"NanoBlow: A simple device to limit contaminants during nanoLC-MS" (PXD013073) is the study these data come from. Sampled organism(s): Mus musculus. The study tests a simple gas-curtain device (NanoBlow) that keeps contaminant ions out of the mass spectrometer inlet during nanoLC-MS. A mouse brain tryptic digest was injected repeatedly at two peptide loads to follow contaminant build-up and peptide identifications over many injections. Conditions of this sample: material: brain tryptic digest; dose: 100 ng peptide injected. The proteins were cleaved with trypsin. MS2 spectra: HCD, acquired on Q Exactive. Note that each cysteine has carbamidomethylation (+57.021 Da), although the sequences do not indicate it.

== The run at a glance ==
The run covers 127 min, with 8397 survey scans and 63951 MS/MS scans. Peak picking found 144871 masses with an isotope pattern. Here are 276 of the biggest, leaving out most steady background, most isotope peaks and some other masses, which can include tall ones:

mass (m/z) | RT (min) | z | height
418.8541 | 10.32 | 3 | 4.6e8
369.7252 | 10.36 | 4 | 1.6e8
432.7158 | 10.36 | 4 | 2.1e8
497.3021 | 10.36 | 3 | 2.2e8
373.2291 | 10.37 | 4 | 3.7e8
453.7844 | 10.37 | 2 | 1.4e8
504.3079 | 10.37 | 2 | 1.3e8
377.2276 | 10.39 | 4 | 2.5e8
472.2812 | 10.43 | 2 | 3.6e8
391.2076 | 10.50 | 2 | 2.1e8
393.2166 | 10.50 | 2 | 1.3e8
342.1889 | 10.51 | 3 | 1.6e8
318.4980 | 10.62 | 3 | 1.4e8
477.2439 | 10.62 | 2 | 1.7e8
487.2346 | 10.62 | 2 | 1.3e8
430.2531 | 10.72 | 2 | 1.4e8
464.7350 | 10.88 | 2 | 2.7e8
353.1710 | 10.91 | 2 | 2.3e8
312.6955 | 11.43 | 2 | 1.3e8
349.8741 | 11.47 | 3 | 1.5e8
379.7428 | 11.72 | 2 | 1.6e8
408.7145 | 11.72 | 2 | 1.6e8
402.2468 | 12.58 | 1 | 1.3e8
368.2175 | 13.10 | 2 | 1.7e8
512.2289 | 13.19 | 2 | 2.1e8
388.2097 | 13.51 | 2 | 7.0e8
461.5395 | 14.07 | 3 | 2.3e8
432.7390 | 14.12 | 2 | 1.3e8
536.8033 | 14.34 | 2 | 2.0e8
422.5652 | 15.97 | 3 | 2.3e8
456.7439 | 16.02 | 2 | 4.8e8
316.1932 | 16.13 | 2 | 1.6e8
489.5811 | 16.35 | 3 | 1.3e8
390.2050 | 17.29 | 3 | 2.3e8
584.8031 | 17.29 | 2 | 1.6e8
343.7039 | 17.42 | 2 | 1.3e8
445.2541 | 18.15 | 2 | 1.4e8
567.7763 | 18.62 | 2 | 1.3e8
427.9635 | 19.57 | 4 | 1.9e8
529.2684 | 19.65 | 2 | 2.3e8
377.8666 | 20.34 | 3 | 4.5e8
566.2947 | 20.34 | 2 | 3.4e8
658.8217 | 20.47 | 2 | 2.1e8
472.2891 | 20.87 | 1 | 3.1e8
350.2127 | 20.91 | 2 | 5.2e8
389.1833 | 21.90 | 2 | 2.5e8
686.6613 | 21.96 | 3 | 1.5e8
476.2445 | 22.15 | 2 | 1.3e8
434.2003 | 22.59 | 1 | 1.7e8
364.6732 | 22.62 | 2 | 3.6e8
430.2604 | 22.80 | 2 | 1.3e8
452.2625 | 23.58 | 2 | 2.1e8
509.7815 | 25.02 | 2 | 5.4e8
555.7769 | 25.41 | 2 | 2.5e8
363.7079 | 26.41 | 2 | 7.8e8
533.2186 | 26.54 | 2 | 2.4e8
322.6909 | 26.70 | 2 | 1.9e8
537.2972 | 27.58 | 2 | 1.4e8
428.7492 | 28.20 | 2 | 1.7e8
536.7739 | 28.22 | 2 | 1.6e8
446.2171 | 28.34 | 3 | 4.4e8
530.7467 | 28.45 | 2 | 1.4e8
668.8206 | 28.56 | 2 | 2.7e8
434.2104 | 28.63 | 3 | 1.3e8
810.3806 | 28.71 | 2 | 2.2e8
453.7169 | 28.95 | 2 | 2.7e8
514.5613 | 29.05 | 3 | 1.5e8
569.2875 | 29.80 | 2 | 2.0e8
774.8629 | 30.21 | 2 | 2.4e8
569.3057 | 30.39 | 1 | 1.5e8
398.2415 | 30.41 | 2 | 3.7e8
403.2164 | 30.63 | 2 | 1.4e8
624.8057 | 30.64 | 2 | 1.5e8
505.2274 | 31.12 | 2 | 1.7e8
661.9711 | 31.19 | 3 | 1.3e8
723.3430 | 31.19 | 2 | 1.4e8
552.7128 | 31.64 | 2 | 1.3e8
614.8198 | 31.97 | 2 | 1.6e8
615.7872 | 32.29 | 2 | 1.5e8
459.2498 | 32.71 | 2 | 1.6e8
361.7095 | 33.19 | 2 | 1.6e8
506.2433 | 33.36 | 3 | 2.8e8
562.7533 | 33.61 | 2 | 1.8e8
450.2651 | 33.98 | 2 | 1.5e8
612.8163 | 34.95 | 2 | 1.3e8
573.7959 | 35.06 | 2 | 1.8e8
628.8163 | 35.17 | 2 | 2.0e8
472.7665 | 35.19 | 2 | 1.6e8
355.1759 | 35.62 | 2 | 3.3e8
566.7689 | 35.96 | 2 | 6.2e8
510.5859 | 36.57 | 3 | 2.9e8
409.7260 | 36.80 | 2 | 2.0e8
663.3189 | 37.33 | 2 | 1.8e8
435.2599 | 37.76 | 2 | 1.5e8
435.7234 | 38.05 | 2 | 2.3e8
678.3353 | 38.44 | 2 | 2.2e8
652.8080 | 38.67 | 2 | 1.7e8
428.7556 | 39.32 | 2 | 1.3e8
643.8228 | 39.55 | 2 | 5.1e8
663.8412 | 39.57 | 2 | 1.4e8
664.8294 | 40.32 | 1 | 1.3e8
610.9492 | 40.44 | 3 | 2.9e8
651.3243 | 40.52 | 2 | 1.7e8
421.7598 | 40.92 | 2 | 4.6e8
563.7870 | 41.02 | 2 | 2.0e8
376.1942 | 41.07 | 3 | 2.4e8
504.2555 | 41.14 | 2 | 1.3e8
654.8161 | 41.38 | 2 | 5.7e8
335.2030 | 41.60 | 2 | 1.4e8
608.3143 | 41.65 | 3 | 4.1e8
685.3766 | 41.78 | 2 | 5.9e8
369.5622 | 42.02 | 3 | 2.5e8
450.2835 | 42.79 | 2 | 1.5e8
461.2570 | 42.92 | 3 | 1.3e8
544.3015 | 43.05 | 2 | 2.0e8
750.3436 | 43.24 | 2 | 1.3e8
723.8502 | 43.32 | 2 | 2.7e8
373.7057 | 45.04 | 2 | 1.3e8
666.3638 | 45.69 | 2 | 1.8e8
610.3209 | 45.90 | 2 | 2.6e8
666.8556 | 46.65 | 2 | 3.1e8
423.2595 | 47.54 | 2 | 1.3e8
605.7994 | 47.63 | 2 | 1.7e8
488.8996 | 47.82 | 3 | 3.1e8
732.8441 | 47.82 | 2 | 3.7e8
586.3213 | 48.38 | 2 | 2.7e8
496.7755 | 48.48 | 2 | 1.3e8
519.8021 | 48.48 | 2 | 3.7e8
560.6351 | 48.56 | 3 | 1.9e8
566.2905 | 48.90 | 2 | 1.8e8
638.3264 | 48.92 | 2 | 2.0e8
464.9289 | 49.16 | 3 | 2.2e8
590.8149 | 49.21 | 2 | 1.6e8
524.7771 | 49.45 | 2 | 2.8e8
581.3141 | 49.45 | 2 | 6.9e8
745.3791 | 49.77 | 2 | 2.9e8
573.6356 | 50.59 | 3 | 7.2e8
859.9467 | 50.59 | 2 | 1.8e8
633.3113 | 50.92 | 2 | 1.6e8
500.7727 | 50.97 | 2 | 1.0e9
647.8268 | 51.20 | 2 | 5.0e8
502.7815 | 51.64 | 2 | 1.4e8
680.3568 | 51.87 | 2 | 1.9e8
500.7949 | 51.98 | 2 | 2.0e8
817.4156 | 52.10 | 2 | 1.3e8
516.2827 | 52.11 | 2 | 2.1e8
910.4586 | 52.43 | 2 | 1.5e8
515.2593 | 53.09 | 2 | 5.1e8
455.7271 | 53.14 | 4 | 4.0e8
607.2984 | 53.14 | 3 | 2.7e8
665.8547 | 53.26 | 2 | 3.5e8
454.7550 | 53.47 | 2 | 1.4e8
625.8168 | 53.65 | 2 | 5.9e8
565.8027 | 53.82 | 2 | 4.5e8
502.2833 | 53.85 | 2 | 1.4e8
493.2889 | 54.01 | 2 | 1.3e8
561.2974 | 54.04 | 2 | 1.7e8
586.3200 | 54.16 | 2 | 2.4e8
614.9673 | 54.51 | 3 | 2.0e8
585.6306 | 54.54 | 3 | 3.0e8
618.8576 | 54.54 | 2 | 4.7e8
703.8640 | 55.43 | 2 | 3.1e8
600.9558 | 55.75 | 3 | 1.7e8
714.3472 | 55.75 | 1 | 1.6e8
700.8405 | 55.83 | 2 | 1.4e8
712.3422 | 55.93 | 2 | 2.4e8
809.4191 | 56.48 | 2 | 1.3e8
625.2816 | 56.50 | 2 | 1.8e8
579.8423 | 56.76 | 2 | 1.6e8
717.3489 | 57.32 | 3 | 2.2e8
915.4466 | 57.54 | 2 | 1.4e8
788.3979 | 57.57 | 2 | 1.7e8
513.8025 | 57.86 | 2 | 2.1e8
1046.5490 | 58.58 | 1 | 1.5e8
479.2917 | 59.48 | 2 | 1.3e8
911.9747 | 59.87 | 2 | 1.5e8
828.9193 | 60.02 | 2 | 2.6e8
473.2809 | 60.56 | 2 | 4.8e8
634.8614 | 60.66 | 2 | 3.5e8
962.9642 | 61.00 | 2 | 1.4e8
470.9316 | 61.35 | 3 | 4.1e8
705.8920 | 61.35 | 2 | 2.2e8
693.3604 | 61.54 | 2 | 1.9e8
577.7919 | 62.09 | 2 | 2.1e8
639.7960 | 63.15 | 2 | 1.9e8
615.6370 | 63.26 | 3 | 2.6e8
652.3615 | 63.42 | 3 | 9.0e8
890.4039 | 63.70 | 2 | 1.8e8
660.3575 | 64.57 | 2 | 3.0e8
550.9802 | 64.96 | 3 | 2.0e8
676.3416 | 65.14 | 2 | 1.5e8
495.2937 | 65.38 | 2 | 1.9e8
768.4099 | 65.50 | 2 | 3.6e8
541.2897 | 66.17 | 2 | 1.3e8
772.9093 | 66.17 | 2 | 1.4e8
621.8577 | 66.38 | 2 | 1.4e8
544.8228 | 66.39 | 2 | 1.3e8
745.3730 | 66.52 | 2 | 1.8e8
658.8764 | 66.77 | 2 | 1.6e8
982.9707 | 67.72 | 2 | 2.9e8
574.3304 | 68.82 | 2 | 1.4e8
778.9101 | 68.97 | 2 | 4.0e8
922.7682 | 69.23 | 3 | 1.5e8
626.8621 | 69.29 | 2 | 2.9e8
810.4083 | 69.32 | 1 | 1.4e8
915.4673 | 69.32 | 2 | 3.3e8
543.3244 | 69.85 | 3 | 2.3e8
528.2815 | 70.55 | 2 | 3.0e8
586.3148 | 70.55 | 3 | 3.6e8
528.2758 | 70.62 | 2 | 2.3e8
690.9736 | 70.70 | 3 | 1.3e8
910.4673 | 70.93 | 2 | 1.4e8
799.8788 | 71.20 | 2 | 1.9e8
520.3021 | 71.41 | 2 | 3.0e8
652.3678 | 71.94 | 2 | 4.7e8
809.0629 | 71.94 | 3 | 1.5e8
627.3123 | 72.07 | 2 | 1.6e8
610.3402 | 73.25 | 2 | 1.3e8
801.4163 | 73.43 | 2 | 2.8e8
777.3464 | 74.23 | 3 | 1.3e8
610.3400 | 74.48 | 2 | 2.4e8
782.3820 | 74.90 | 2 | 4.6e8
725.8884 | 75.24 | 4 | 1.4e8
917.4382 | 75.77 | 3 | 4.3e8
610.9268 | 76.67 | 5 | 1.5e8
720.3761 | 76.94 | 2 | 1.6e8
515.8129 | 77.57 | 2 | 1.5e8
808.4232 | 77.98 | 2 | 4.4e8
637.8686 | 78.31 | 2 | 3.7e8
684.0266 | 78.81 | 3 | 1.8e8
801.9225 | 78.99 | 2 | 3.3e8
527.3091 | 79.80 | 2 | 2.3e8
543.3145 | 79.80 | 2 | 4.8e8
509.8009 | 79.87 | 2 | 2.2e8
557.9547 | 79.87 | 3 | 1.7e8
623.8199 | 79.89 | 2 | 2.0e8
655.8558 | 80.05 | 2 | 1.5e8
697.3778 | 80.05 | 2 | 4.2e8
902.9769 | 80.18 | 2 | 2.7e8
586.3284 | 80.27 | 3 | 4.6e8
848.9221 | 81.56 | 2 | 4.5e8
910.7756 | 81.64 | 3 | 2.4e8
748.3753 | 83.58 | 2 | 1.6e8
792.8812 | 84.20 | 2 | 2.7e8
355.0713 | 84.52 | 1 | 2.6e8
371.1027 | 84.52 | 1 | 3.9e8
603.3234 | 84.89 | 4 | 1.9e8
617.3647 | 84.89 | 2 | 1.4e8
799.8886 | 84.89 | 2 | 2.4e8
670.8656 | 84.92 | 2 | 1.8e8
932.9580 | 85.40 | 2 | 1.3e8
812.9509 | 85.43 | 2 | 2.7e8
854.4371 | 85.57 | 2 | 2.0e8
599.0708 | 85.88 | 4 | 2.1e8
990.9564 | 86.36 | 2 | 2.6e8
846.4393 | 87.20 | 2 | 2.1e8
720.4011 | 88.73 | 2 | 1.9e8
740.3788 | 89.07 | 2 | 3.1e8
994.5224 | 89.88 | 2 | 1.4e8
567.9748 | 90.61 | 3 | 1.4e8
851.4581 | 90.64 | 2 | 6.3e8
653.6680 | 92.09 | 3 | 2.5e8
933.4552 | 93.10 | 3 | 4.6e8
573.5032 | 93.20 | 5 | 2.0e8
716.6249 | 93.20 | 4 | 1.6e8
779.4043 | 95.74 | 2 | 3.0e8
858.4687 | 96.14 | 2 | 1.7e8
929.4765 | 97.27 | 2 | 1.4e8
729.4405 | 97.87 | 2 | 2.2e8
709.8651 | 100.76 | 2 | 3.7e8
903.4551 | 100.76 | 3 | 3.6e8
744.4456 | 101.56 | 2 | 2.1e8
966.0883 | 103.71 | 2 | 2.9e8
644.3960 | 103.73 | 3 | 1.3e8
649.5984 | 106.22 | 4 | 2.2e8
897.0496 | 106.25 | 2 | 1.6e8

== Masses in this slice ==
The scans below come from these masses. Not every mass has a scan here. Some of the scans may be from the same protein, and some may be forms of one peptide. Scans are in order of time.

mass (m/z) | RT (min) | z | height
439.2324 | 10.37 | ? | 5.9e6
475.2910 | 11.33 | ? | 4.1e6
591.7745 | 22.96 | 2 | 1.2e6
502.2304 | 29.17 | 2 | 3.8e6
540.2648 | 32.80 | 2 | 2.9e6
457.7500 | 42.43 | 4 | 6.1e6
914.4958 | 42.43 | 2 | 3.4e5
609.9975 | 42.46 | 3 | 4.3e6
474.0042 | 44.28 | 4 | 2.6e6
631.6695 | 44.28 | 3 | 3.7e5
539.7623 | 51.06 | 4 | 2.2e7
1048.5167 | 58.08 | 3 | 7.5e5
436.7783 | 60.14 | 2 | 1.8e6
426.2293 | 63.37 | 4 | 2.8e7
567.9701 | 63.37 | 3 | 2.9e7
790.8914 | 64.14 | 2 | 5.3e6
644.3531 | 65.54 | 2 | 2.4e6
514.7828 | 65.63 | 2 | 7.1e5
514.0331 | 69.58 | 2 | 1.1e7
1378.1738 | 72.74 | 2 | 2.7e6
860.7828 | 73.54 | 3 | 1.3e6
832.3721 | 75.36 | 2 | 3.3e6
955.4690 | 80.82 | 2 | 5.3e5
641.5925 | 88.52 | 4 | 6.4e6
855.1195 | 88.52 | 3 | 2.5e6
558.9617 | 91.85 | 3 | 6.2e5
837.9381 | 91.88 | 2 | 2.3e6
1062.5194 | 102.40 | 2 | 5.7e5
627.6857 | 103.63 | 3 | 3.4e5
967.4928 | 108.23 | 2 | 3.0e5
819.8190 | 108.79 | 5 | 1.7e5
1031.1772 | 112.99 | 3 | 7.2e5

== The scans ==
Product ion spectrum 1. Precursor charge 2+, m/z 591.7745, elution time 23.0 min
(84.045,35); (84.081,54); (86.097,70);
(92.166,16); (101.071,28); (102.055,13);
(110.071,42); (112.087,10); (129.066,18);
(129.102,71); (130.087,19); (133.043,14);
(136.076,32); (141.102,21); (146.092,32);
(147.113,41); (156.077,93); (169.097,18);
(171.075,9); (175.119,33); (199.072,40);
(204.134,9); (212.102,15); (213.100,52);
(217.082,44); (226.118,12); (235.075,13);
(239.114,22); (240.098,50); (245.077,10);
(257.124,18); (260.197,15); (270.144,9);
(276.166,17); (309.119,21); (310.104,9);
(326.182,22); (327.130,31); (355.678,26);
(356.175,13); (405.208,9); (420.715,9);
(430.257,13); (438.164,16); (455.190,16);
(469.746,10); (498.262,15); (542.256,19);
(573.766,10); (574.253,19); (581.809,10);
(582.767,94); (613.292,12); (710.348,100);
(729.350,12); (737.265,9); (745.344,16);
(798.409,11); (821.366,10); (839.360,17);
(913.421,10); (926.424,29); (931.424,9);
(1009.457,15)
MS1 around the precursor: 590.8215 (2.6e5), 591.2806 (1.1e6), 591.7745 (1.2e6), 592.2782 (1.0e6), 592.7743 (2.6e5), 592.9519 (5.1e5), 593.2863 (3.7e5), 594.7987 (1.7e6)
Explained peaks: 156.077 (y1), 213.100 (y2), 326.182 (y3), 542.256 (y5), 613.292 (y6), 710.348 (y7), 355.678 (y7++), 926.424 (y9), 257.124 (b2), 239.114 (b2-H2O), 240.098 (b2-NH3), 327.130 (b3-NH3), 455.190 (b4-H2O), 839.360 (b8-H2O), 1009.457 (b10-H2O), 101.071 (a1), 582.767 (precursor-H2O++), 141.102 (int PA-CO), 169.097 (int PA), 199.072 (int SE-H2O), 217.082 (int SE), 84.045 (imm(E-H2O)), 86.097 (imm(L/I)), 102.055 (imm(E)), 110.071 (imm(H))
Hits: {"QQSEPASELGH": "99%"}
Protein: a variant or close relative of ADP-ribosylation factor GTPase-activating protein 1 (Arfgap1, Q9EPJ9)

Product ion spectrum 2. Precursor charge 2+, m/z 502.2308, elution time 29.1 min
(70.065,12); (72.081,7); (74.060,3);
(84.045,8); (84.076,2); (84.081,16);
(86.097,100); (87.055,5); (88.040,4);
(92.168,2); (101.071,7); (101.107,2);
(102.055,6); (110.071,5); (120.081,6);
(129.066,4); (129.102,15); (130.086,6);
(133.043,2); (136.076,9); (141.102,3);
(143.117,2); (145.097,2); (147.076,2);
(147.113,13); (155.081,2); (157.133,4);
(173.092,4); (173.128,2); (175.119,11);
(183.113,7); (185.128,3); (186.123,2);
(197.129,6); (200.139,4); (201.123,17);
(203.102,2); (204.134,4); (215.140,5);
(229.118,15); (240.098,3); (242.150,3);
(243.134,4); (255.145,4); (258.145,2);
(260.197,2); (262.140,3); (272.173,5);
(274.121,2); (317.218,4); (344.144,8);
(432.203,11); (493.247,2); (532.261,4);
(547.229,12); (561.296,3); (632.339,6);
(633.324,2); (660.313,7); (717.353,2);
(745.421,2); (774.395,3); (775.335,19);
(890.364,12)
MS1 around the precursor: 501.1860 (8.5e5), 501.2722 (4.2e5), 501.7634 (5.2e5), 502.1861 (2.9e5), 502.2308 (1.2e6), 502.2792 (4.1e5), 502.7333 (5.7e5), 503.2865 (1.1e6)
Explained peaks: 175.119 (y1), 272.173 (y2), 432.203 (y3), 547.229 (y4), 274.121 (y4++), 660.313 (y5), 775.335 (y6), 890.364 (y7), 229.118 (b2), 344.144 (b3), 255.145 (y2-NH3), 201.123 (a2), 70.065 (imm(P)), 86.097 (imm(L/I)), 88.040 (imm(D)), 133.043 (imm(C(cam)))
Hits: {"LDDLDCPR": "99%"}
Protein: Intercellular adhesion molecule 5 (Icam5, Q60625)

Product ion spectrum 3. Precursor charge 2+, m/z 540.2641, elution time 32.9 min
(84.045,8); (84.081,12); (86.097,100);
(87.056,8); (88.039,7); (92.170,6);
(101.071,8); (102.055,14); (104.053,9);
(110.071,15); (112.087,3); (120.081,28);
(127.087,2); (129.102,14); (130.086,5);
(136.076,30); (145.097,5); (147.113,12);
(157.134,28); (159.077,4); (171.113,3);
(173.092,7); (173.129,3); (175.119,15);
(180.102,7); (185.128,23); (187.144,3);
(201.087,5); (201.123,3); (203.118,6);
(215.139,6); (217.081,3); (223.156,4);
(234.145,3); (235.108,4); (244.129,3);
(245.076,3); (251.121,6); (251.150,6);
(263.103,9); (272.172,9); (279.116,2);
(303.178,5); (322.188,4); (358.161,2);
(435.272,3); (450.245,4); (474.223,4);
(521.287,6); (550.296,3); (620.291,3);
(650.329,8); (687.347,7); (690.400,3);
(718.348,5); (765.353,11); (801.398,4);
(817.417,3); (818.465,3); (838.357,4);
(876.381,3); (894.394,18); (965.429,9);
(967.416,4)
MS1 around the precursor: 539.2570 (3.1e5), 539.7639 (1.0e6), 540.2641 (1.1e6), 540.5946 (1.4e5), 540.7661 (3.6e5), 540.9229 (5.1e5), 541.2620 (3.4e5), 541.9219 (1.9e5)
Explained peaks: 175.119 (y1), 303.178 (y2), 450.245 (y3), 521.287 (y4), 650.329 (y5), 765.353 (y6), 894.394 (y7), 965.429 (y8), 185.128 (b2), 876.381 (y7-H2O), 157.134 (a2), 173.092 (int AE-CO), 201.087 (int AE), 217.081 (int ED-CO), 245.076 (int ED), 84.045 (imm(E-H2O)), 86.097 (imm(L/I)), 88.039 (imm(D)), 101.071 (imm(Q)), 102.055 (imm(E)), 112.087 (imm(R-NH3)), 120.081 (imm(F))
Hits: {"LAEDEAFQR with an M+1 precursor": "90%"}
Protein: Plectin (Plec, Q9QXS1)
Probably mixed in: HLAIDSSNYEQESK [z=3] - 147.113 (y1), 234.145 (y2), 251.150 (b2), 322.188 (b3), 435.272 (b4), 550.296 (b5), 620.291 (y5)

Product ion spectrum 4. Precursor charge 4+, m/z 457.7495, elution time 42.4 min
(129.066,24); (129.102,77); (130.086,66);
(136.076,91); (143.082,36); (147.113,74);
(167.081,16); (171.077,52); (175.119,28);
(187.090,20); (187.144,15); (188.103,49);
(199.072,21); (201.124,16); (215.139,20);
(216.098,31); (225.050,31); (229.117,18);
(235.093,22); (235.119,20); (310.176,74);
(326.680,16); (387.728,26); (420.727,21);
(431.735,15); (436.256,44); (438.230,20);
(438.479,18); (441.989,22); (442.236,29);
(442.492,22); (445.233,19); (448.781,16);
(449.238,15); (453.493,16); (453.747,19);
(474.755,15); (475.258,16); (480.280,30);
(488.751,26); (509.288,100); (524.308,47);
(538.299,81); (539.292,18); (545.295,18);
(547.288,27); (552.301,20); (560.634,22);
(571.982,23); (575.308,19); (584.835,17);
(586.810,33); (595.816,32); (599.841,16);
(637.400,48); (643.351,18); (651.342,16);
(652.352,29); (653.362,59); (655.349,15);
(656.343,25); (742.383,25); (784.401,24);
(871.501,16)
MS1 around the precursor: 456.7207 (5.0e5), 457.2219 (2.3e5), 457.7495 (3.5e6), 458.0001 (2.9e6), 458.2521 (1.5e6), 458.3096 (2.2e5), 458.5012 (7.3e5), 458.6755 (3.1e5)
Explained peaks: 147.113 (y1), 310.176 (y2), 524.308 (y4), 387.728 (y6++), 871.501 (y7), 436.256 (y7++), 584.835 (y10++), 480.280 (y12+++), 509.288 (y13+++), 538.299 (y14+++), 571.982 (y15+++), 216.098 (b2), 129.102 (y1-H2O), 130.086 (y1-NH3), 199.072 (b2-NH3), 188.103 (a2), 453.493 (precursor-NH3++++), 187.144 (int LT-CO), 201.124 (int LS), 215.139 (int LT), 235.119 (int PH), 136.076 (imm(Y)), 453.747 (precursor-NH3++++ isotope)
Hits: {"NTSSNRPLSPHLTIYK": "99%"}
Protein: Succinate dehydrogenase cytochrome b560 subunit, mitochondrial (Sdhc, Q9CZB0)

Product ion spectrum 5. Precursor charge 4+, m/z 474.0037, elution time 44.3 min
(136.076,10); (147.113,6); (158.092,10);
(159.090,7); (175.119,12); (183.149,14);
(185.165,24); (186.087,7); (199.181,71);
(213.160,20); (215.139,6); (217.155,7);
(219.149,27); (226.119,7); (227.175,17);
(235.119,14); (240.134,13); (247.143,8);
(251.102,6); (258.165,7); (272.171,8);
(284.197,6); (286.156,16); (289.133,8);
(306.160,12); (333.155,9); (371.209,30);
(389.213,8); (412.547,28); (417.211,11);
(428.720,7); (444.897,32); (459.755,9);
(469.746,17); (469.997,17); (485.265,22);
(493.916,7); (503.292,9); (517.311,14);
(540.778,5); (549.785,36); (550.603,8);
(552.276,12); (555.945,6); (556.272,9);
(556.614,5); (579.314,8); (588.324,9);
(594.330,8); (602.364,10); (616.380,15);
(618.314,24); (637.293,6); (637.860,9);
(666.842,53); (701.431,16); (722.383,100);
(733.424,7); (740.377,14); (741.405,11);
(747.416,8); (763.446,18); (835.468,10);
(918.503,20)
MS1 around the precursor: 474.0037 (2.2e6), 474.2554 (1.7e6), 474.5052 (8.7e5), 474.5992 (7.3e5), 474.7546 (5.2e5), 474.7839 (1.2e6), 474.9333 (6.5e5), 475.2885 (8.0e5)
Explained peaks: 175.119 (y1), 272.171 (y2), 741.405 (y7), 371.209 (y7++), 428.720 (y8++), 485.265 (y9++), 549.785 (y10++), 618.314 (y11++), 412.547 (y11+++), 666.842 (y12++), 444.897 (y12+++), 740.377 (y13++), 493.916 (y13+++), 555.945 (y14+++), 417.211 (y14++++), 158.092 (y1-NH3), 540.778 (y10-H2O++), 389.213 (b6-H2O++), 469.746 (precursor-NH3++++), 159.090 (imm(W)), 469.997 (precursor-NH3++++ isotope)
Hits: {"KVWFPHELDGQGARPR": "99%"}
Protein: Microtubule-associated protein 1A (Map1a, Q9QYR6)
Probably mixed in: NAFVTGIAR [z=2] - 186.087 (b2), 333.155 (b3), 517.311 (y5), 616.380 (y6), 763.446 (y7)

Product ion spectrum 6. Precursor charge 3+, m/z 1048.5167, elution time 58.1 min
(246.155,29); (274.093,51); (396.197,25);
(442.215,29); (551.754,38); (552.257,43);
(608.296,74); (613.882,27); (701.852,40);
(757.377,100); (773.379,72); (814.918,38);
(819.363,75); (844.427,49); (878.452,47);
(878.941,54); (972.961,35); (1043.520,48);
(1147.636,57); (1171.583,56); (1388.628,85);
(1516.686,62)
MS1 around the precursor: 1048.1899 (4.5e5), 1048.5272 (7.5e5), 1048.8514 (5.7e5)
Explained peaks: 246.155 (y2), 844.427 (y8), 1043.520 (y10), 1171.583 (y12), 1388.628 (y14), 1516.686 (y15), 551.754 (b9++), 608.296 (b10++), 757.377 (b13++), 552.257 (b9++ isotope)
Hits: {"RHHQEEVGELLGQIQGCGAAQAQAQAEAR with an M+1 precursor": "80%", "RHHQEEVGELLGQIQ(deam)GCGAAQAQAQAEAR": "5%"}
Deamidation and a 13C precursor both add about 1 Da.
Protein: Neurofilament heavy polypeptide (Nefh, P19246)

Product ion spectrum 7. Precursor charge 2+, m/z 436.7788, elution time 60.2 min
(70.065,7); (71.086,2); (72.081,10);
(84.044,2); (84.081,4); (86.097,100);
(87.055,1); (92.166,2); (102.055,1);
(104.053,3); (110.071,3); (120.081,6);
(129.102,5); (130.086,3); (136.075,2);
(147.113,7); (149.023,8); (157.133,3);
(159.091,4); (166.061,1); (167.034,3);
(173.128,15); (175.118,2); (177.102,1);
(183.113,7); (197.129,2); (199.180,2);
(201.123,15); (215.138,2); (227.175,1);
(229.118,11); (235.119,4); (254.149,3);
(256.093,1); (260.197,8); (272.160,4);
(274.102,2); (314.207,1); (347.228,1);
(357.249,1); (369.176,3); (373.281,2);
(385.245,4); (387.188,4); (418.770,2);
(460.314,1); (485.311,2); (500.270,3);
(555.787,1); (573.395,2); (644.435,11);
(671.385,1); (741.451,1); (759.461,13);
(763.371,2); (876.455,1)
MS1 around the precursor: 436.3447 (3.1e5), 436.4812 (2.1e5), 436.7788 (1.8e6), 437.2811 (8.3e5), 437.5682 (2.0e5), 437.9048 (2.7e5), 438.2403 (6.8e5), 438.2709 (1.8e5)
Explained peaks: 147.113 (y1), 260.197 (y2), 373.281 (y3), 573.395 (y5), 644.435 (y6), 759.461 (y7), 229.118 (b2), 387.188 (b4), 500.270 (b5), 129.102 (y1-H2O), 130.086 (y1-NH3), 314.207 (y6-NH3++), 741.451 (y7-H2O), 369.176 (b4-H2O), 201.123 (a2), 272.160 (a3), 199.180 (int LI-CO), 227.175 (int LI), 256.093 (int DAS-H2O), 274.102 (int DAS), 385.245 (int ASLI), 84.081 (imm(K-NH3)), 86.097 (imm(L/I))
Hits: {"LDASLIIK": "99%"}
Protein: Hyaluronan and proteoglycan link protein 2 (Hapln2, Q9ESM3)

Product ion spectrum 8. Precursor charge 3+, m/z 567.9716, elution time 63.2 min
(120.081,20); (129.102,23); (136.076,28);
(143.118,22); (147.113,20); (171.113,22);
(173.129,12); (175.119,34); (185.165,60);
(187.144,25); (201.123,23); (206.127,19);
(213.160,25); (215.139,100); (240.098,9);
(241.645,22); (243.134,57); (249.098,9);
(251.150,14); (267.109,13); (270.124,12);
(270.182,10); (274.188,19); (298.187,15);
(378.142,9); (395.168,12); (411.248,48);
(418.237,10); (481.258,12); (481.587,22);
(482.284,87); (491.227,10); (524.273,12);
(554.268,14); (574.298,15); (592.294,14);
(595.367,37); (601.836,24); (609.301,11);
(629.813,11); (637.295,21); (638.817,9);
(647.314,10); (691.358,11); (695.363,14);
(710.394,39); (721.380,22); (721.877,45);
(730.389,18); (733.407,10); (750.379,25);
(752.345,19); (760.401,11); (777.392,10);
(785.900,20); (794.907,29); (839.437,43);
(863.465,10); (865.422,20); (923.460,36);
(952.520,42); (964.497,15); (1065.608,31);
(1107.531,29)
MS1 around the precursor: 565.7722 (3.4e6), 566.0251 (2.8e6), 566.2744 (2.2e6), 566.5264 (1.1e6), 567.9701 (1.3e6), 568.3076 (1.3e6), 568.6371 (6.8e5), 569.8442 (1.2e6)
Explained peaks: 175.119 (y1), 274.188 (y2), 411.248 (y3), 206.127 (y3++), 482.284 (y4), 241.645 (y4++), 595.367 (y5), 298.187 (y5++), 710.394 (y6), 839.437 (y7), 952.520 (y8), 1065.608 (y9), 601.836 (y10++), 730.389 (y12++), 794.907 (y13++), 243.134 (b2), 637.295 (b5), 750.379 (b6), 863.465 (b7), 1107.531 (b9), 554.268 (b9++), 721.380 (y12-H2O++), 721.877 (y12-NH3++), 785.900 (y13-H2O++), 215.139 (a2), 609.301 (a5), 249.098 (int EH-H2O), 251.150 (int HL), 267.109 (int EH), 395.168 (int QEH)
Hits: {"LEQEHLLEDIAHVR": "99%"}
Protein: Neurofilament heavy polypeptide (Nefh, P19246)

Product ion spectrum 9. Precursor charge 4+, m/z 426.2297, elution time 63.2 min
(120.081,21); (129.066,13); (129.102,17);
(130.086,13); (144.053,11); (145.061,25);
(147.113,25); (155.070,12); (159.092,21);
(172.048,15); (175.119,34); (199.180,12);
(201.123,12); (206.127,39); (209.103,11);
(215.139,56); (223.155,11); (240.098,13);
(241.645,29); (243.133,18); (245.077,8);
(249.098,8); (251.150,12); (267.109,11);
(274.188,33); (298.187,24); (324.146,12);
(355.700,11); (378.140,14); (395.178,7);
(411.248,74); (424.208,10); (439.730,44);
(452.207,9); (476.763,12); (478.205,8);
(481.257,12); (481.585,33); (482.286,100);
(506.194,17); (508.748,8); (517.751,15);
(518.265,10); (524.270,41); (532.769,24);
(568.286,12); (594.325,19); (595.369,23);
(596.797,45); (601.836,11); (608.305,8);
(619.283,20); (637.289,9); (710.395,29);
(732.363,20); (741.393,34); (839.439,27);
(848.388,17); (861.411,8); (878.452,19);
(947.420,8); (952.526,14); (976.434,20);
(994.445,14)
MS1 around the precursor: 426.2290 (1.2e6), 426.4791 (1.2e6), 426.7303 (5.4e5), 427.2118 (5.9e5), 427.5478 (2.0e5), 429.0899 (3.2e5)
The same neutral mass as scan 8, in a different charge state and at about the same time. Recurring here: that scan's y4, y4++, y5, y5++, y6, y7, y8 and y10++.
Explained peaks: 175.119 (y1), 274.188 (y2), 411.248 (y3), 206.127 (y3++), 482.286 (y4), 241.645 (y4++), 595.369 (y5), 298.187 (y5++), 710.395 (y6), 355.700 (y6++), 839.439 (y7), 952.526 (y8), 476.763 (y8++), 601.836 (y10++), 243.133 (b2), 637.289 (b5), 619.283 (b5-H2O), 732.363 (b6-H2O), 215.139 (a2), 209.103 (int AH), 223.155 (int HL-CO), 245.077 (int ED), 249.098 (int EH-H2O), 251.150 (int HL), 267.109 (int EH)
Hits: {"LEQEHLLEDIAHVR": "99%"}
Protein: Neurofilament heavy polypeptide (Nefh, P19246)

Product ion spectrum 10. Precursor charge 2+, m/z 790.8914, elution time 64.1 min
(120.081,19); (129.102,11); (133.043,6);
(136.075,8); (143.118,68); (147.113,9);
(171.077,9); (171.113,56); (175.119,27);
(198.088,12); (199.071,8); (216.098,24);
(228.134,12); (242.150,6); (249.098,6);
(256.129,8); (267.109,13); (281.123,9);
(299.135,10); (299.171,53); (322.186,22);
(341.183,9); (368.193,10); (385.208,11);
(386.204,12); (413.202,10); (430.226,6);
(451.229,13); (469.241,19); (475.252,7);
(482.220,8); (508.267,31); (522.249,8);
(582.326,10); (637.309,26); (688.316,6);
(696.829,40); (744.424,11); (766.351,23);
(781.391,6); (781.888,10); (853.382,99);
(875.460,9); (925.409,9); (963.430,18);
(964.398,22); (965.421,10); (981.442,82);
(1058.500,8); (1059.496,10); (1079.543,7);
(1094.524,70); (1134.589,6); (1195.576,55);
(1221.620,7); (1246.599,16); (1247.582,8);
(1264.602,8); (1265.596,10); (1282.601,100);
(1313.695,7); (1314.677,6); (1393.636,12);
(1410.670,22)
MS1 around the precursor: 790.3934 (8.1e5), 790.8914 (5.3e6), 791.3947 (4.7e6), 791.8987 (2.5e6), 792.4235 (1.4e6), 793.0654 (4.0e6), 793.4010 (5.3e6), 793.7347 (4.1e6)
Explained peaks: 175.119 (y1), 322.186 (y2), 508.267 (y3), 637.309 (y4), 766.351 (y5), 853.382 (y6), 981.442 (y7), 1094.524 (y8), 1195.576 (y9), 1282.601 (y10), 1410.670 (y11), 171.113 (b2), 299.171 (b3), 386.204 (b4), 963.430 (y7-H2O), 482.220 (y7-H2O++), 1264.602 (y10-H2O), 1393.636 (y11-NH3), 696.829 (y11-H2O++), 368.193 (b4-H2O), 469.241 (b5-H2O), 582.326 (b6-H2O), 143.118 (a2), 781.888 (precursor-H2O++), 198.088 (int QS-H2O), 216.098 (int QS), 228.134 (int VQ), 242.150 (int LQ), 430.226 (int QSTL), 120.081 (imm(F)), 1265.596 (y10-H2O isotope)
Hits: {"AVQSTLQSEEWFR": "99%"}
Protein: Neurofilament heavy polypeptide (Nefh, P19246)

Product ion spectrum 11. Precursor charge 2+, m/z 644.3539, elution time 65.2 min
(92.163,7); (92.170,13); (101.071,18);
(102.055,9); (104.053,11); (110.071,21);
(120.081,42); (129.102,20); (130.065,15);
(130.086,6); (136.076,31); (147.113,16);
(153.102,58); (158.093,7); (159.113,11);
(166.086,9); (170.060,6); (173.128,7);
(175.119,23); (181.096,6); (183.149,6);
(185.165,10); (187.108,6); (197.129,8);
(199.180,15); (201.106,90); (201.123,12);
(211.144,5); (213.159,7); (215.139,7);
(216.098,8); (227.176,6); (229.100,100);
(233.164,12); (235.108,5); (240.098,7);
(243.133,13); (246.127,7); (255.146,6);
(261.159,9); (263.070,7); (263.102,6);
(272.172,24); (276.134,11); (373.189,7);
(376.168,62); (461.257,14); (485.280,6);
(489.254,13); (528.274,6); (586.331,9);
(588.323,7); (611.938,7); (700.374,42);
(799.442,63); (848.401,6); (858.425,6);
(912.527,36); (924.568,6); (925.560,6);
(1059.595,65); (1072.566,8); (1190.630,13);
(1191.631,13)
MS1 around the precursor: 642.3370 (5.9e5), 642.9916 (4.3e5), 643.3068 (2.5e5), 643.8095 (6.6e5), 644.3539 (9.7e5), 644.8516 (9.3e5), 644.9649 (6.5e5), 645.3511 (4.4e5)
Explained peaks: 175.119 (y1), 272.172 (y2), 485.280 (y4), 586.331 (y5), 700.374 (y6), 799.442 (y7), 912.527 (y8), 1059.595 (y9), 1190.630 (y10), 229.100 (b2), 376.168 (b3), 489.254 (b4), 588.323 (b5), 158.093 (y1-NH3), 255.146 (y2-NH3), 201.106 (a2), 461.257 (a4), 185.165 (int IV-CO), 197.129 (int VP), 213.159 (int IV), 216.098 (int NT), 233.164 (int FI-CO), 261.159 (int FI), 104.053 (imm(M)), 120.081 (imm(F)), 1191.631 (y10 isotope)
Hits: {"PMFIVNTNVPR": "99%"}
Protein: Macrophage migration inhibitory factor (Mif, P34884)

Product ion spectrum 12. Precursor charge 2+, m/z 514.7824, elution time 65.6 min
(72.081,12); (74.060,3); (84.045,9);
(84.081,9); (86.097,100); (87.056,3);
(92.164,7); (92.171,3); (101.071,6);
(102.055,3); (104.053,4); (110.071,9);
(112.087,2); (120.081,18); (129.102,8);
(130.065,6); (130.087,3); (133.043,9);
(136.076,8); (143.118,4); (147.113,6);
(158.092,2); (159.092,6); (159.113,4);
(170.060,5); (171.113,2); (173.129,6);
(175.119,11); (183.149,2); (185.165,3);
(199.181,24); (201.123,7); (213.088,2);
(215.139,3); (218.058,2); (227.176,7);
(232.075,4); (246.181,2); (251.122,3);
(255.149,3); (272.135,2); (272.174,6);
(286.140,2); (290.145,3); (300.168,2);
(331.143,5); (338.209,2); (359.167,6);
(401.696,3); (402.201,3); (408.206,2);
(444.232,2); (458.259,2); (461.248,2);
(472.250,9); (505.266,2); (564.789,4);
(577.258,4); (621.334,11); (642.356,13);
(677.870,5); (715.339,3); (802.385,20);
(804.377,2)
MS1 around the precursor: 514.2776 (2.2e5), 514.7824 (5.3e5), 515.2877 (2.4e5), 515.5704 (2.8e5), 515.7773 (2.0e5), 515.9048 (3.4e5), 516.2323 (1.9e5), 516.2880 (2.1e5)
Explained peaks: 175.119 (y1), 272.135 (y2), 359.167 (y3), 472.250 (y4), 642.356 (y6), 802.385 (y7), 401.696 (y7++), 227.176 (b2), 444.232 (b4), 158.092 (y1-NH3), 199.181 (a2), 143.118 (int GL-CO), 171.113 (int GL), 173.129 (int LS-CO), 201.123 (int LS), 218.058 (int CG), 331.143 (int LCG), 86.097 (imm(L/I)), 112.087 (imm(R-NH3)), 133.043 (imm(C(cam)))
Hits: {"LLCGLLSD(-h2o)R": "60%", "LLCGLLS(-h2o)DR": "30%"}
Same sequence; the site is what is uncertain.
Protein: Macrophage migration inhibitory factor (Mif, P34884)

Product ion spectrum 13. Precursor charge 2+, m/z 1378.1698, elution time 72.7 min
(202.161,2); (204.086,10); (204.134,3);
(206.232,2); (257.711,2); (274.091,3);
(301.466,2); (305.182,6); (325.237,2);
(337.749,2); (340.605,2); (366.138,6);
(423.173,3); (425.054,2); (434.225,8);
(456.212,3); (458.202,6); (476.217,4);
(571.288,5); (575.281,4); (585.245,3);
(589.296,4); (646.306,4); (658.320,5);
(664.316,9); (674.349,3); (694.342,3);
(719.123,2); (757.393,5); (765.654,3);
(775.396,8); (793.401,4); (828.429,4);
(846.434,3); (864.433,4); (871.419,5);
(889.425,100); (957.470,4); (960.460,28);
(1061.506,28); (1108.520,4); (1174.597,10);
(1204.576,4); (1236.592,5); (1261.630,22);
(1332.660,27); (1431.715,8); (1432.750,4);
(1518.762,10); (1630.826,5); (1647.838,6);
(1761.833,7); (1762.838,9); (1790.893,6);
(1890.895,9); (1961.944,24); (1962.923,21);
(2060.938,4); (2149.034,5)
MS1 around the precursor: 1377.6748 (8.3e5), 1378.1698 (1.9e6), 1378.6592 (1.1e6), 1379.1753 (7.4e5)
Explained peaks: 204.134 (y2), 305.182 (y3), 434.225 (y4), 664.316 (y6), 889.425 (y8), 960.460 (y9), 1061.506 (y10), 1174.597 (y11), 1261.630 (y12), 1332.660 (y13), 1431.715 (y14), 1518.762 (y15), 1761.833 (y17), 1890.895 (y18), 1961.944 (y19), 694.342 (b7), 793.401 (b8), 864.433 (b9), 1108.520 (b11), 1236.592 (b12), 646.306 (y6-H2O), 871.419 (y8-H2O), 658.320 (y13-NH3++), 589.296 (b6-H2O), 775.396 (b8-H2O), 846.434 (b9-H2O), 456.212 (int PQTE), 1762.838 (y17 isotope)
Hits: {"LSSFATSVAEDQSVASLTAPQTEETGK with an M+1 precursor": "85%", "none of these": "15%"}
Protein: Microtubule-associated protein 1A (Map1a, Q9QYR6)

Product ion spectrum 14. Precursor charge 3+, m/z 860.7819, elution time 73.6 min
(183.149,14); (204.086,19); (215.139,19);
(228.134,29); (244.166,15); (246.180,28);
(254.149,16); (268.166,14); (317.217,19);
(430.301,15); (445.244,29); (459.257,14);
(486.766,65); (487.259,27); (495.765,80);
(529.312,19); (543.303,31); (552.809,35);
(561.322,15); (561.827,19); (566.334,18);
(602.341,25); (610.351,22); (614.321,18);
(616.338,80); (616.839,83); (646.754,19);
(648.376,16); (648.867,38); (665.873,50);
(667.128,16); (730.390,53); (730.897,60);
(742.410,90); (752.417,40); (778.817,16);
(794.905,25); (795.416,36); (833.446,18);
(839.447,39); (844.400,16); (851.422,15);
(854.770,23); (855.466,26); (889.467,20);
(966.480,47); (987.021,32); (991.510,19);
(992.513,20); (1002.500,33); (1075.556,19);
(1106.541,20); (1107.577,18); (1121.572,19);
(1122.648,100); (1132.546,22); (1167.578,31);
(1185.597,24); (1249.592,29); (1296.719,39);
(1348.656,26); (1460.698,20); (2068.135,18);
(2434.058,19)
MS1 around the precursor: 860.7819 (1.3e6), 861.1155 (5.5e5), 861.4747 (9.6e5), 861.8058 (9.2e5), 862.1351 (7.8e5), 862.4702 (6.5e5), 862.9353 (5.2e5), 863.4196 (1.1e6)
Explained peaks: 246.180 (y2), 317.217 (y3), 430.301 (y4), 648.376 (y6), 991.510 (y9), 1249.592 (y11), 1348.656 (y12), 566.334 (b5), 752.417 (b6), 889.467 (b7), 445.244 (b7++), 495.765 (b8++), 616.338 (b10++), 665.873 (b11++), 730.390 (b12++), 794.905 (b13++), 966.480 (b16++), 1167.578 (b20++), 1185.597 (y11-CH4SO), 543.303 (b9-H2O++), 854.770 (precursor-NH3+++), 215.139 (int TL), 228.134 (int QV), 616.839 (b10++ isotope), 730.897 (b12++ isotope), 992.513 (y9 isotope)
Hits: {"RPIAQWHTLQVEEEVDAM(ox)LAVK with an M+1 precursor": "99%"}
Protein: Synaptotagmin-1 (Syt1, P46096)

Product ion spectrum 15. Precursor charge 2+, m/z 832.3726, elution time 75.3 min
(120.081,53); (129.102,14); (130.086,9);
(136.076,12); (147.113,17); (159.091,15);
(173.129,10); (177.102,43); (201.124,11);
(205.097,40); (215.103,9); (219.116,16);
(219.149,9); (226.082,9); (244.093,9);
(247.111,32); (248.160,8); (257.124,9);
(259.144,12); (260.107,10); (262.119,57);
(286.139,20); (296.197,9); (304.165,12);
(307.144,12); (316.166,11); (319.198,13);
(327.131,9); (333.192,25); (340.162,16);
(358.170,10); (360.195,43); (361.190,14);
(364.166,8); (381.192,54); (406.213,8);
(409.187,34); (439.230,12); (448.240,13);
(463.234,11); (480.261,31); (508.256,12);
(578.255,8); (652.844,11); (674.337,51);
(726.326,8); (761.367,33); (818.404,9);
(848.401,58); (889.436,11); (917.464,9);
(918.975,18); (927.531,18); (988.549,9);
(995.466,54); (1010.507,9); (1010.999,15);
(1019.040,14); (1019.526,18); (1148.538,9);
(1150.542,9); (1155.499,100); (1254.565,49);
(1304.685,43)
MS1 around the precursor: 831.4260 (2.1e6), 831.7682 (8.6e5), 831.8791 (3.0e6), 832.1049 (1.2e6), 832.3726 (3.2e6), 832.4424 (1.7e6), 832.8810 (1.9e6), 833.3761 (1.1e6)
Explained peaks: no assignments
Hits: not identified

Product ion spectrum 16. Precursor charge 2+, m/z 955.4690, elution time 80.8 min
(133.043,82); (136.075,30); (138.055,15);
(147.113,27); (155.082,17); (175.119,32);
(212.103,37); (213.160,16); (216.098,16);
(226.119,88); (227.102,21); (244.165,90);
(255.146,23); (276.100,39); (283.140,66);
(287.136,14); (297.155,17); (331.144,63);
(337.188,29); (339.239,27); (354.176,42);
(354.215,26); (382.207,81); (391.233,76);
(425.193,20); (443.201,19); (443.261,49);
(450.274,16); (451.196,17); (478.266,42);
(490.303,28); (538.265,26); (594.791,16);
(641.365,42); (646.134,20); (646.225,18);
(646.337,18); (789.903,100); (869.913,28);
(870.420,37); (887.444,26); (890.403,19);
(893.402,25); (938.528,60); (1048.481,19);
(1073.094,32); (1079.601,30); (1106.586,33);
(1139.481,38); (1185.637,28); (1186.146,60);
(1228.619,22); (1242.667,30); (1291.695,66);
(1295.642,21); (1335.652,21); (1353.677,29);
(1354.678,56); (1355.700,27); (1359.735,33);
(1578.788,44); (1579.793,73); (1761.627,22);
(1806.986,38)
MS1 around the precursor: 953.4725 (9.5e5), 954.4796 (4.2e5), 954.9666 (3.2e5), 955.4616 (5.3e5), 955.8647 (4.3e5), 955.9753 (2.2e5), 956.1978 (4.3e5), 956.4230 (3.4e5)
Explained peaks: 147.113 (y1), 244.165 (y2), 391.233 (y3), 490.303 (y4), 1079.601 (y9), 1353.677 (y11), 1578.788 (y13), 789.903 (y13++), 869.913 (y14++), 331.144 (b3), 1335.652 (y11-H2O), 133.043 (imm(C(cam))), 136.075 (imm(Y)), 870.420 (y14++ isotope), 1354.678 (y11 isotope), 1579.793 (y13 isotope)
Hits: {"VACPQCNAEYLIVFPK with an M+1 precursor": "80%", "VACPQCN(deam)AEYLIVFPK": "5%"}
Deamidation and a 13C precursor both add about 1 Da.
Protein: E3 ubiquitin-protein ligase MARCHF5 (Marchf5, Q3KNM2)

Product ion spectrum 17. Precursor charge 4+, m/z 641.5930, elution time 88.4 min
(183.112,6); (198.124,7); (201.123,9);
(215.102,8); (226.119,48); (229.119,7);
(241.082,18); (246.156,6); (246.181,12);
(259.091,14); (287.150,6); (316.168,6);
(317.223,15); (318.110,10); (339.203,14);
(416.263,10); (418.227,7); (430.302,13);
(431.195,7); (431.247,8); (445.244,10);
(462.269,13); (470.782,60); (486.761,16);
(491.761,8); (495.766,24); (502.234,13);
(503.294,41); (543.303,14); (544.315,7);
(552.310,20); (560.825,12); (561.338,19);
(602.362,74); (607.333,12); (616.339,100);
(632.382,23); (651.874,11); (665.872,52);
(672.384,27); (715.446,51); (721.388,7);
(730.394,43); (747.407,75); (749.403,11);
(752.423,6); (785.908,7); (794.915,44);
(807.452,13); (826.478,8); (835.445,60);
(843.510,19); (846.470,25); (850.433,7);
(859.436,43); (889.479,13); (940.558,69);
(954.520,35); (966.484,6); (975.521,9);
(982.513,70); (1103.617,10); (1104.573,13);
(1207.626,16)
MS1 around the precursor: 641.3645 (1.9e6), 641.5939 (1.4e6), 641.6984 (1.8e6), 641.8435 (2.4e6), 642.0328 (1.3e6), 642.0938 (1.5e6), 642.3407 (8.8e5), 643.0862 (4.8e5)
Explained peaks: 246.181 (y2), 430.302 (y4), 561.338 (y5), 632.382 (y6), 747.407 (y7), 846.470 (y8), 975.521 (y9), 752.423 (b6), 889.479 (b7), 445.244 (b7++), 495.766 (b8++), 1103.617 (b9), 552.310 (b9++), 616.339 (b10++), 665.872 (b11++), 730.394 (b12++), 794.915 (b13++), 859.436 (b14++), 966.484 (b16++), 544.315 (y5-NH3), 486.761 (b8-H2O++), 543.303 (b9-H2O++), 607.333 (b10-H2O++), 721.388 (b12-H2O++), 785.908 (b13-H2O++), 850.433 (b14-H2O++), 201.123 (int VE-CO), 215.102 (int VD), 229.119 (int VE), 241.082 (int EE-H2O), 259.091 (int EE), 316.168 (int AML), 318.110 (int DAM), 431.195 (int DAML)
Hits: {"RPIAQWHTLQVEEEVDAMLAVK": "99%"}
Protein: Synaptotagmin-1 (Syt1, P46096)
Probably mixed in: FRPSIAYFPQIVSVAAR [z=3] - 246.156 (y2), 416.263 (y4), 503.294 (y5), 602.362 (y6), 672.384 (b6), 715.446 (y7), 835.445 (b7), 843.510 (y8), 940.558 (y9), 982.513 (b8), 1207.626 (b10)

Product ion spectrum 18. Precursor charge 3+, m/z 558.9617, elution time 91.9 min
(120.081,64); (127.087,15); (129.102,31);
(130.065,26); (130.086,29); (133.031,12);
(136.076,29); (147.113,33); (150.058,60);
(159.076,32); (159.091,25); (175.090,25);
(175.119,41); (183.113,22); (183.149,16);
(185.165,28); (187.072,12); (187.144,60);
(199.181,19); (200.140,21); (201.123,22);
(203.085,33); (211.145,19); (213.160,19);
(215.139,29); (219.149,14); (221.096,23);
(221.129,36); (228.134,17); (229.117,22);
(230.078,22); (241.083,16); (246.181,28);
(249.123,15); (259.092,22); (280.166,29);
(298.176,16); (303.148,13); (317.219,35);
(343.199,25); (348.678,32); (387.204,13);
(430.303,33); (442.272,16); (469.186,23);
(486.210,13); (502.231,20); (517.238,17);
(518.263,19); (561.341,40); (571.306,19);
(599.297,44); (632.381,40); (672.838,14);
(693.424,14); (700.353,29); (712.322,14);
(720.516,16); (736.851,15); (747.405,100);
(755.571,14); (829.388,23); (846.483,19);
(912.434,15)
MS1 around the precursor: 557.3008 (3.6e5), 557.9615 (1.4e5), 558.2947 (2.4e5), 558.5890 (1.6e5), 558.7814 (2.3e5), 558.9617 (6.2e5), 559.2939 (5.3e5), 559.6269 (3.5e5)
Compared with scan 17, this peptide measures about 888.48 Da lighter. Shared peaks include that scan's y2, y4, y5, y6, y7 and y8. Moved by the same mass: scan 17's b9 to 215.139 (b2 here).
Explained peaks: 147.113 (y1), 246.181 (y2), 317.219 (y3), 430.303 (y4), 561.341 (y5), 632.381 (y6), 747.405 (y7), 846.483 (y8), 215.139 (b2), 343.199 (b3), 442.272 (b4), 571.306 (b5), 700.353 (b6), 829.388 (b7), 129.102 (y1-H2O), 130.086 (y1-NH3), 187.144 (a2), 387.204 (int AMLA)
Hits: {"TLQVEEEVDAMLAVK": "99%"}
Protein: Synaptotagmin-1 (Syt1, P46096)

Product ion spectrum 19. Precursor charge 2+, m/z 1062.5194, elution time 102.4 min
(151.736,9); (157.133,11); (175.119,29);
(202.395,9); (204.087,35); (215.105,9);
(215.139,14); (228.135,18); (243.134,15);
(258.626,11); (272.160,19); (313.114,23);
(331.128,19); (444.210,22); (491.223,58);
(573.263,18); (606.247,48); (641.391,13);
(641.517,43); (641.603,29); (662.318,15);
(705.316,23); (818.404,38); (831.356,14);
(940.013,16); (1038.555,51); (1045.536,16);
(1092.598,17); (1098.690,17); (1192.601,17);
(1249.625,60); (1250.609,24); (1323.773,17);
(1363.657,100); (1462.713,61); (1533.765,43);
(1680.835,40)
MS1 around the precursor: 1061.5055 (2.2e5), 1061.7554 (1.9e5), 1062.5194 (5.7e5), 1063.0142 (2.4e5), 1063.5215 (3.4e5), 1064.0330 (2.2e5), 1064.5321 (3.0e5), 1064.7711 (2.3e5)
Explained peaks: 175.119 (y1), 491.223 (y5), 606.247 (y6), 705.316 (y7), 818.404 (y8), 1045.536 (y10), 1192.601 (y11), 1249.625 (y12), 1363.657 (y13), 1462.713 (y14), 1533.765 (y15), 1680.835 (y16), 331.128 (b4), 444.210 (b5), 662.318 (b7), 313.114 (b4-H2O), 573.263 (b6-H2O), 215.105 (int VD), 228.135 (int NI), 272.160 (int SAL)
Hits: {"GDSALFAVNGFNILVDGGSDR": "99%"}
Protein: Microtubule-associated protein 1A (Map1a, Q9QYR6)

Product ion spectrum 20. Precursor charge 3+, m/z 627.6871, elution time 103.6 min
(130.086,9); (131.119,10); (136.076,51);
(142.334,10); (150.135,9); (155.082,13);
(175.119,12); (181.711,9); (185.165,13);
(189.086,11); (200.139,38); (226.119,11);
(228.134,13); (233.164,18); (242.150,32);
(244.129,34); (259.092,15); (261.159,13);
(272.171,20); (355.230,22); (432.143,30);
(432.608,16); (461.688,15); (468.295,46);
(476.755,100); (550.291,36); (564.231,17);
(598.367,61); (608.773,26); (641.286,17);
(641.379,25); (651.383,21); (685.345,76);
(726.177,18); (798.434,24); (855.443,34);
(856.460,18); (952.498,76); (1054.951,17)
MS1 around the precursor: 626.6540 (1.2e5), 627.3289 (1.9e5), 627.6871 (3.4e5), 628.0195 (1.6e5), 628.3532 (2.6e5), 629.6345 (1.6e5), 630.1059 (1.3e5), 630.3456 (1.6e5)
Explained peaks: 175.119 (y1), 272.171 (y2), 468.295 (y4), 685.345 (y6), 798.434 (y7), 855.443 (y8), 952.498 (y9), 476.755 (y9++), 550.291 (y10++), 242.150 (b2), 355.230 (b3), 651.383 (b6-H2O), 155.082 (int PG), 200.139 (int LN-CO), 228.134 (int LN), 233.164 (int IF-CO), 261.159 (int IF)
Hits: {"LQILNSIFPGIGCPVPR": "99%"}
Protein: E3 ubiquitin-protein ligase MARCHF5 (Marchf5, Q3KNM2)

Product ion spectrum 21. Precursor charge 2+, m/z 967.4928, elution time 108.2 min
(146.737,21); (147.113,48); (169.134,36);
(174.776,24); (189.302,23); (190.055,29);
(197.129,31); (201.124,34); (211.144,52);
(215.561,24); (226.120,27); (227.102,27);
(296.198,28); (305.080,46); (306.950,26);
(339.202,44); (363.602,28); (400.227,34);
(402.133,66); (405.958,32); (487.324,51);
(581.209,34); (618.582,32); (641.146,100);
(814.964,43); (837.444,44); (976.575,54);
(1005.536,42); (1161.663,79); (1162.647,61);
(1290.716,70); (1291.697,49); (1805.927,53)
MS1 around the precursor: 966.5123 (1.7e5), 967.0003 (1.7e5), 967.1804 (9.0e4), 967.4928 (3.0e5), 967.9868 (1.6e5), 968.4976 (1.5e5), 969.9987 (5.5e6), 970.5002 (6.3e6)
Explained peaks: no assignments
Hits: no peptide assigned

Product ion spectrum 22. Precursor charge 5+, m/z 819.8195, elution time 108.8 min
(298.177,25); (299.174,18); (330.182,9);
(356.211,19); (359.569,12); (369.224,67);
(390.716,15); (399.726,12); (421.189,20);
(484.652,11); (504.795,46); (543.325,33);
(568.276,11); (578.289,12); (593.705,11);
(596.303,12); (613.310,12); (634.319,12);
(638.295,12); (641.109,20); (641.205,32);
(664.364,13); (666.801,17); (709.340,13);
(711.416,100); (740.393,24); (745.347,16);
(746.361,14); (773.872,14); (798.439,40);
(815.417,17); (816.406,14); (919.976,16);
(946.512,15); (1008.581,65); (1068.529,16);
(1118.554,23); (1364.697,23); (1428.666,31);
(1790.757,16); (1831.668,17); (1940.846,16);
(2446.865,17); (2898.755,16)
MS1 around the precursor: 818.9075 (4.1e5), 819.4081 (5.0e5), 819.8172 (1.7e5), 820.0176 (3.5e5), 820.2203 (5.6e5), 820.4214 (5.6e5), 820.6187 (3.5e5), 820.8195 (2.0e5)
Explained peaks: 543.325 (y5), 711.416 (y7), 356.211 (y7++), 798.439 (y8), 399.726 (y8++), 1008.581 (y10), 504.795 (y10++), 740.393 (b7), 1068.529 (b10), 1428.666 (b14), 299.174 (y6-NH3++), 390.716 (y8-H2O++), 816.406 (precursor-NH3^5), 298.177 (int PLS)
Hits: {"FPPGLEVAEQSSGELGPGNEPAAHSLWDLTPLSPAPLASR": "60%", "none of these": "40%"}
Protein: Microtubule-associated protein 1A (Map1a, Q9QYR6), if the peptide is right

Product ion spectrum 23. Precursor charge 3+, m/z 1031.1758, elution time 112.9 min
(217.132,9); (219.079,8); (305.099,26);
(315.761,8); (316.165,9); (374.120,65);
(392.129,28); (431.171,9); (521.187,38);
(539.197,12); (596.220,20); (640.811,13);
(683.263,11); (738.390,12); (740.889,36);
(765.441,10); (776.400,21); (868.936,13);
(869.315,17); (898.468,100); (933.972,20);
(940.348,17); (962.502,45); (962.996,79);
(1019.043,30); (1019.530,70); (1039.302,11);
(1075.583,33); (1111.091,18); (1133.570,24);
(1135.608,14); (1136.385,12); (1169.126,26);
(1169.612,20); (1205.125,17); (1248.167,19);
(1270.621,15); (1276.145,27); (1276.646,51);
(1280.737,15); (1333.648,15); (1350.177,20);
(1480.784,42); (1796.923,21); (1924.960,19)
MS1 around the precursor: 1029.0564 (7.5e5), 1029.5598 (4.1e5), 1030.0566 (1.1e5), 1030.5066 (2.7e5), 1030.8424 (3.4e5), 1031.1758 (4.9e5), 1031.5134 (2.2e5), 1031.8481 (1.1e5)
Explained peaks: 898.468 (y15++), 962.502 (y16++), 1019.043 (y17++), 1075.583 (y18++), 1205.125 (y20++), 683.263 (b5), 962.996 (y16++ isotope)
Hits: {"ENEFYMQLLQQALPPEQQMLQKQEK": "35%", "none of these": "65%"}

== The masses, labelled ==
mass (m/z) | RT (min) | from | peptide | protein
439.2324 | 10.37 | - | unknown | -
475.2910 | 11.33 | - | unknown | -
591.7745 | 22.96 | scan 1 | QQSEPASELGH | a variant or close relative of Arfgap1
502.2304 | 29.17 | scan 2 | LDDLDCPR | Icam5
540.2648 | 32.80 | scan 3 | LAEDEAFQR with an M+1 precursor | Plec
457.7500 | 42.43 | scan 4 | NTSSNRPLSPHLTIYK | Sdhc
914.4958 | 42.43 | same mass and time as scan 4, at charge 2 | NTSSNRPLSPHLTIYK | Sdhc
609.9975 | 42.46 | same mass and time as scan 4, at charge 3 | NTSSNRPLSPHLTIYK | Sdhc
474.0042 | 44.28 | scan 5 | KVWFPHELDGQGARPR | Map1a
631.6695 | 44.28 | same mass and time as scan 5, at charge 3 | KVWFPHELDGQGARPR | Map1a
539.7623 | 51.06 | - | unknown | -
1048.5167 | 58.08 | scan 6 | RHHQEEVGELLGQIQGCGAAQAQAQAEAR with an M+1 precursor (uncertain) | Nefh
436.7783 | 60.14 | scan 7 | LDASLIIK | Hapln2
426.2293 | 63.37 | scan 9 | LEQEHLLEDIAHVR | Nefh
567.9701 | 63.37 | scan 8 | LEQEHLLEDIAHVR | Nefh
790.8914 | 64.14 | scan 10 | AVQSTLQSEEWFR | Nefh
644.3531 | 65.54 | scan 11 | PMFIVNTNVPR | Mif
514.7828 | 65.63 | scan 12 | LLCGLLSD(-h2o)R (site uncertain) | Mif
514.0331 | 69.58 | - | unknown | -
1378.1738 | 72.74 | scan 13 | LSSFATSVAEDQSVASLTAPQTEETGK with an M+1 precursor | Map1a
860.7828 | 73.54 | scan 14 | RPIAQWHTLQVEEEVDAM(ox)LAVK with an M+1 precursor | Syt1
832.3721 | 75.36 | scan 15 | unknown | -
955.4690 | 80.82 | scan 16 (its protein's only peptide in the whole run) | VACPQCNAEYLIVFPK with an M+1 precursor (uncertain) | Marchf5 (rests on one peptide)
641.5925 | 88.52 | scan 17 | RPIAQWHTLQVEEEVDAMLAVK | Syt1
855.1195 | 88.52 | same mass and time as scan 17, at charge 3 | RPIAQWHTLQVEEEVDAMLAVK | Syt1
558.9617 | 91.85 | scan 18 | TLQVEEEVDAMLAVK | Syt1
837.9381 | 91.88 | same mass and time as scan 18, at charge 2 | TLQVEEEVDAMLAVK | Syt1
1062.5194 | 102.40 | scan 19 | GDSALFAVNGFNILVDGGSDR | Map1a
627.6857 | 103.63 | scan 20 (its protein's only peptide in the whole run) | LQILNSIFPGIGCPVPR | Marchf5 (rests on one peptide)
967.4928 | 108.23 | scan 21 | unknown | -
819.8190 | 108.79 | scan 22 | FPPGLEVAEQSSGELGPGNEPAAHSLWDLTPLSPAPLASR (uncertain) | Map1a, if the peptide is right
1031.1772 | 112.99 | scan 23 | ENEFYMQLLQQALPPEQQMLQKQEK (only a guess) | -

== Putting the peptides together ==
- Scans 5, 13 and 19: 3 peptides of Microtubule-associated protein 1A (Map1a, Q9QYR6). These scans cover residues 48-68, 837-863 and 1677-1692 of its 2776 residues. Scan 22 may belong here too.
- Scans 6, 8, 9 and 10: 3 peptides of Neurofilament heavy polypeptide (Nefh, P19246). These scans cover residues 167-180, 230-258 and 280-292 of its 1090 residues.
- Scans 11 and 12: 2 peptides of Macrophage migration inhibitory factor (Mif, P34884). These scans cover residues 2-12 and 79-87 of its 115 residues.
- Scans 14, 17 and 18: 2 peptides of Synaptotagmin-1 (Syt1, P46096). These scans cover residues 399-420 of its 421 residues.
- Scans 16 and 20: 2 peptides of E3 ubiquitin-protein ligase MARCHF5 (Marchf5, Q3KNM2). These scans cover residues 63-78 and 176-192 of its 278 residues.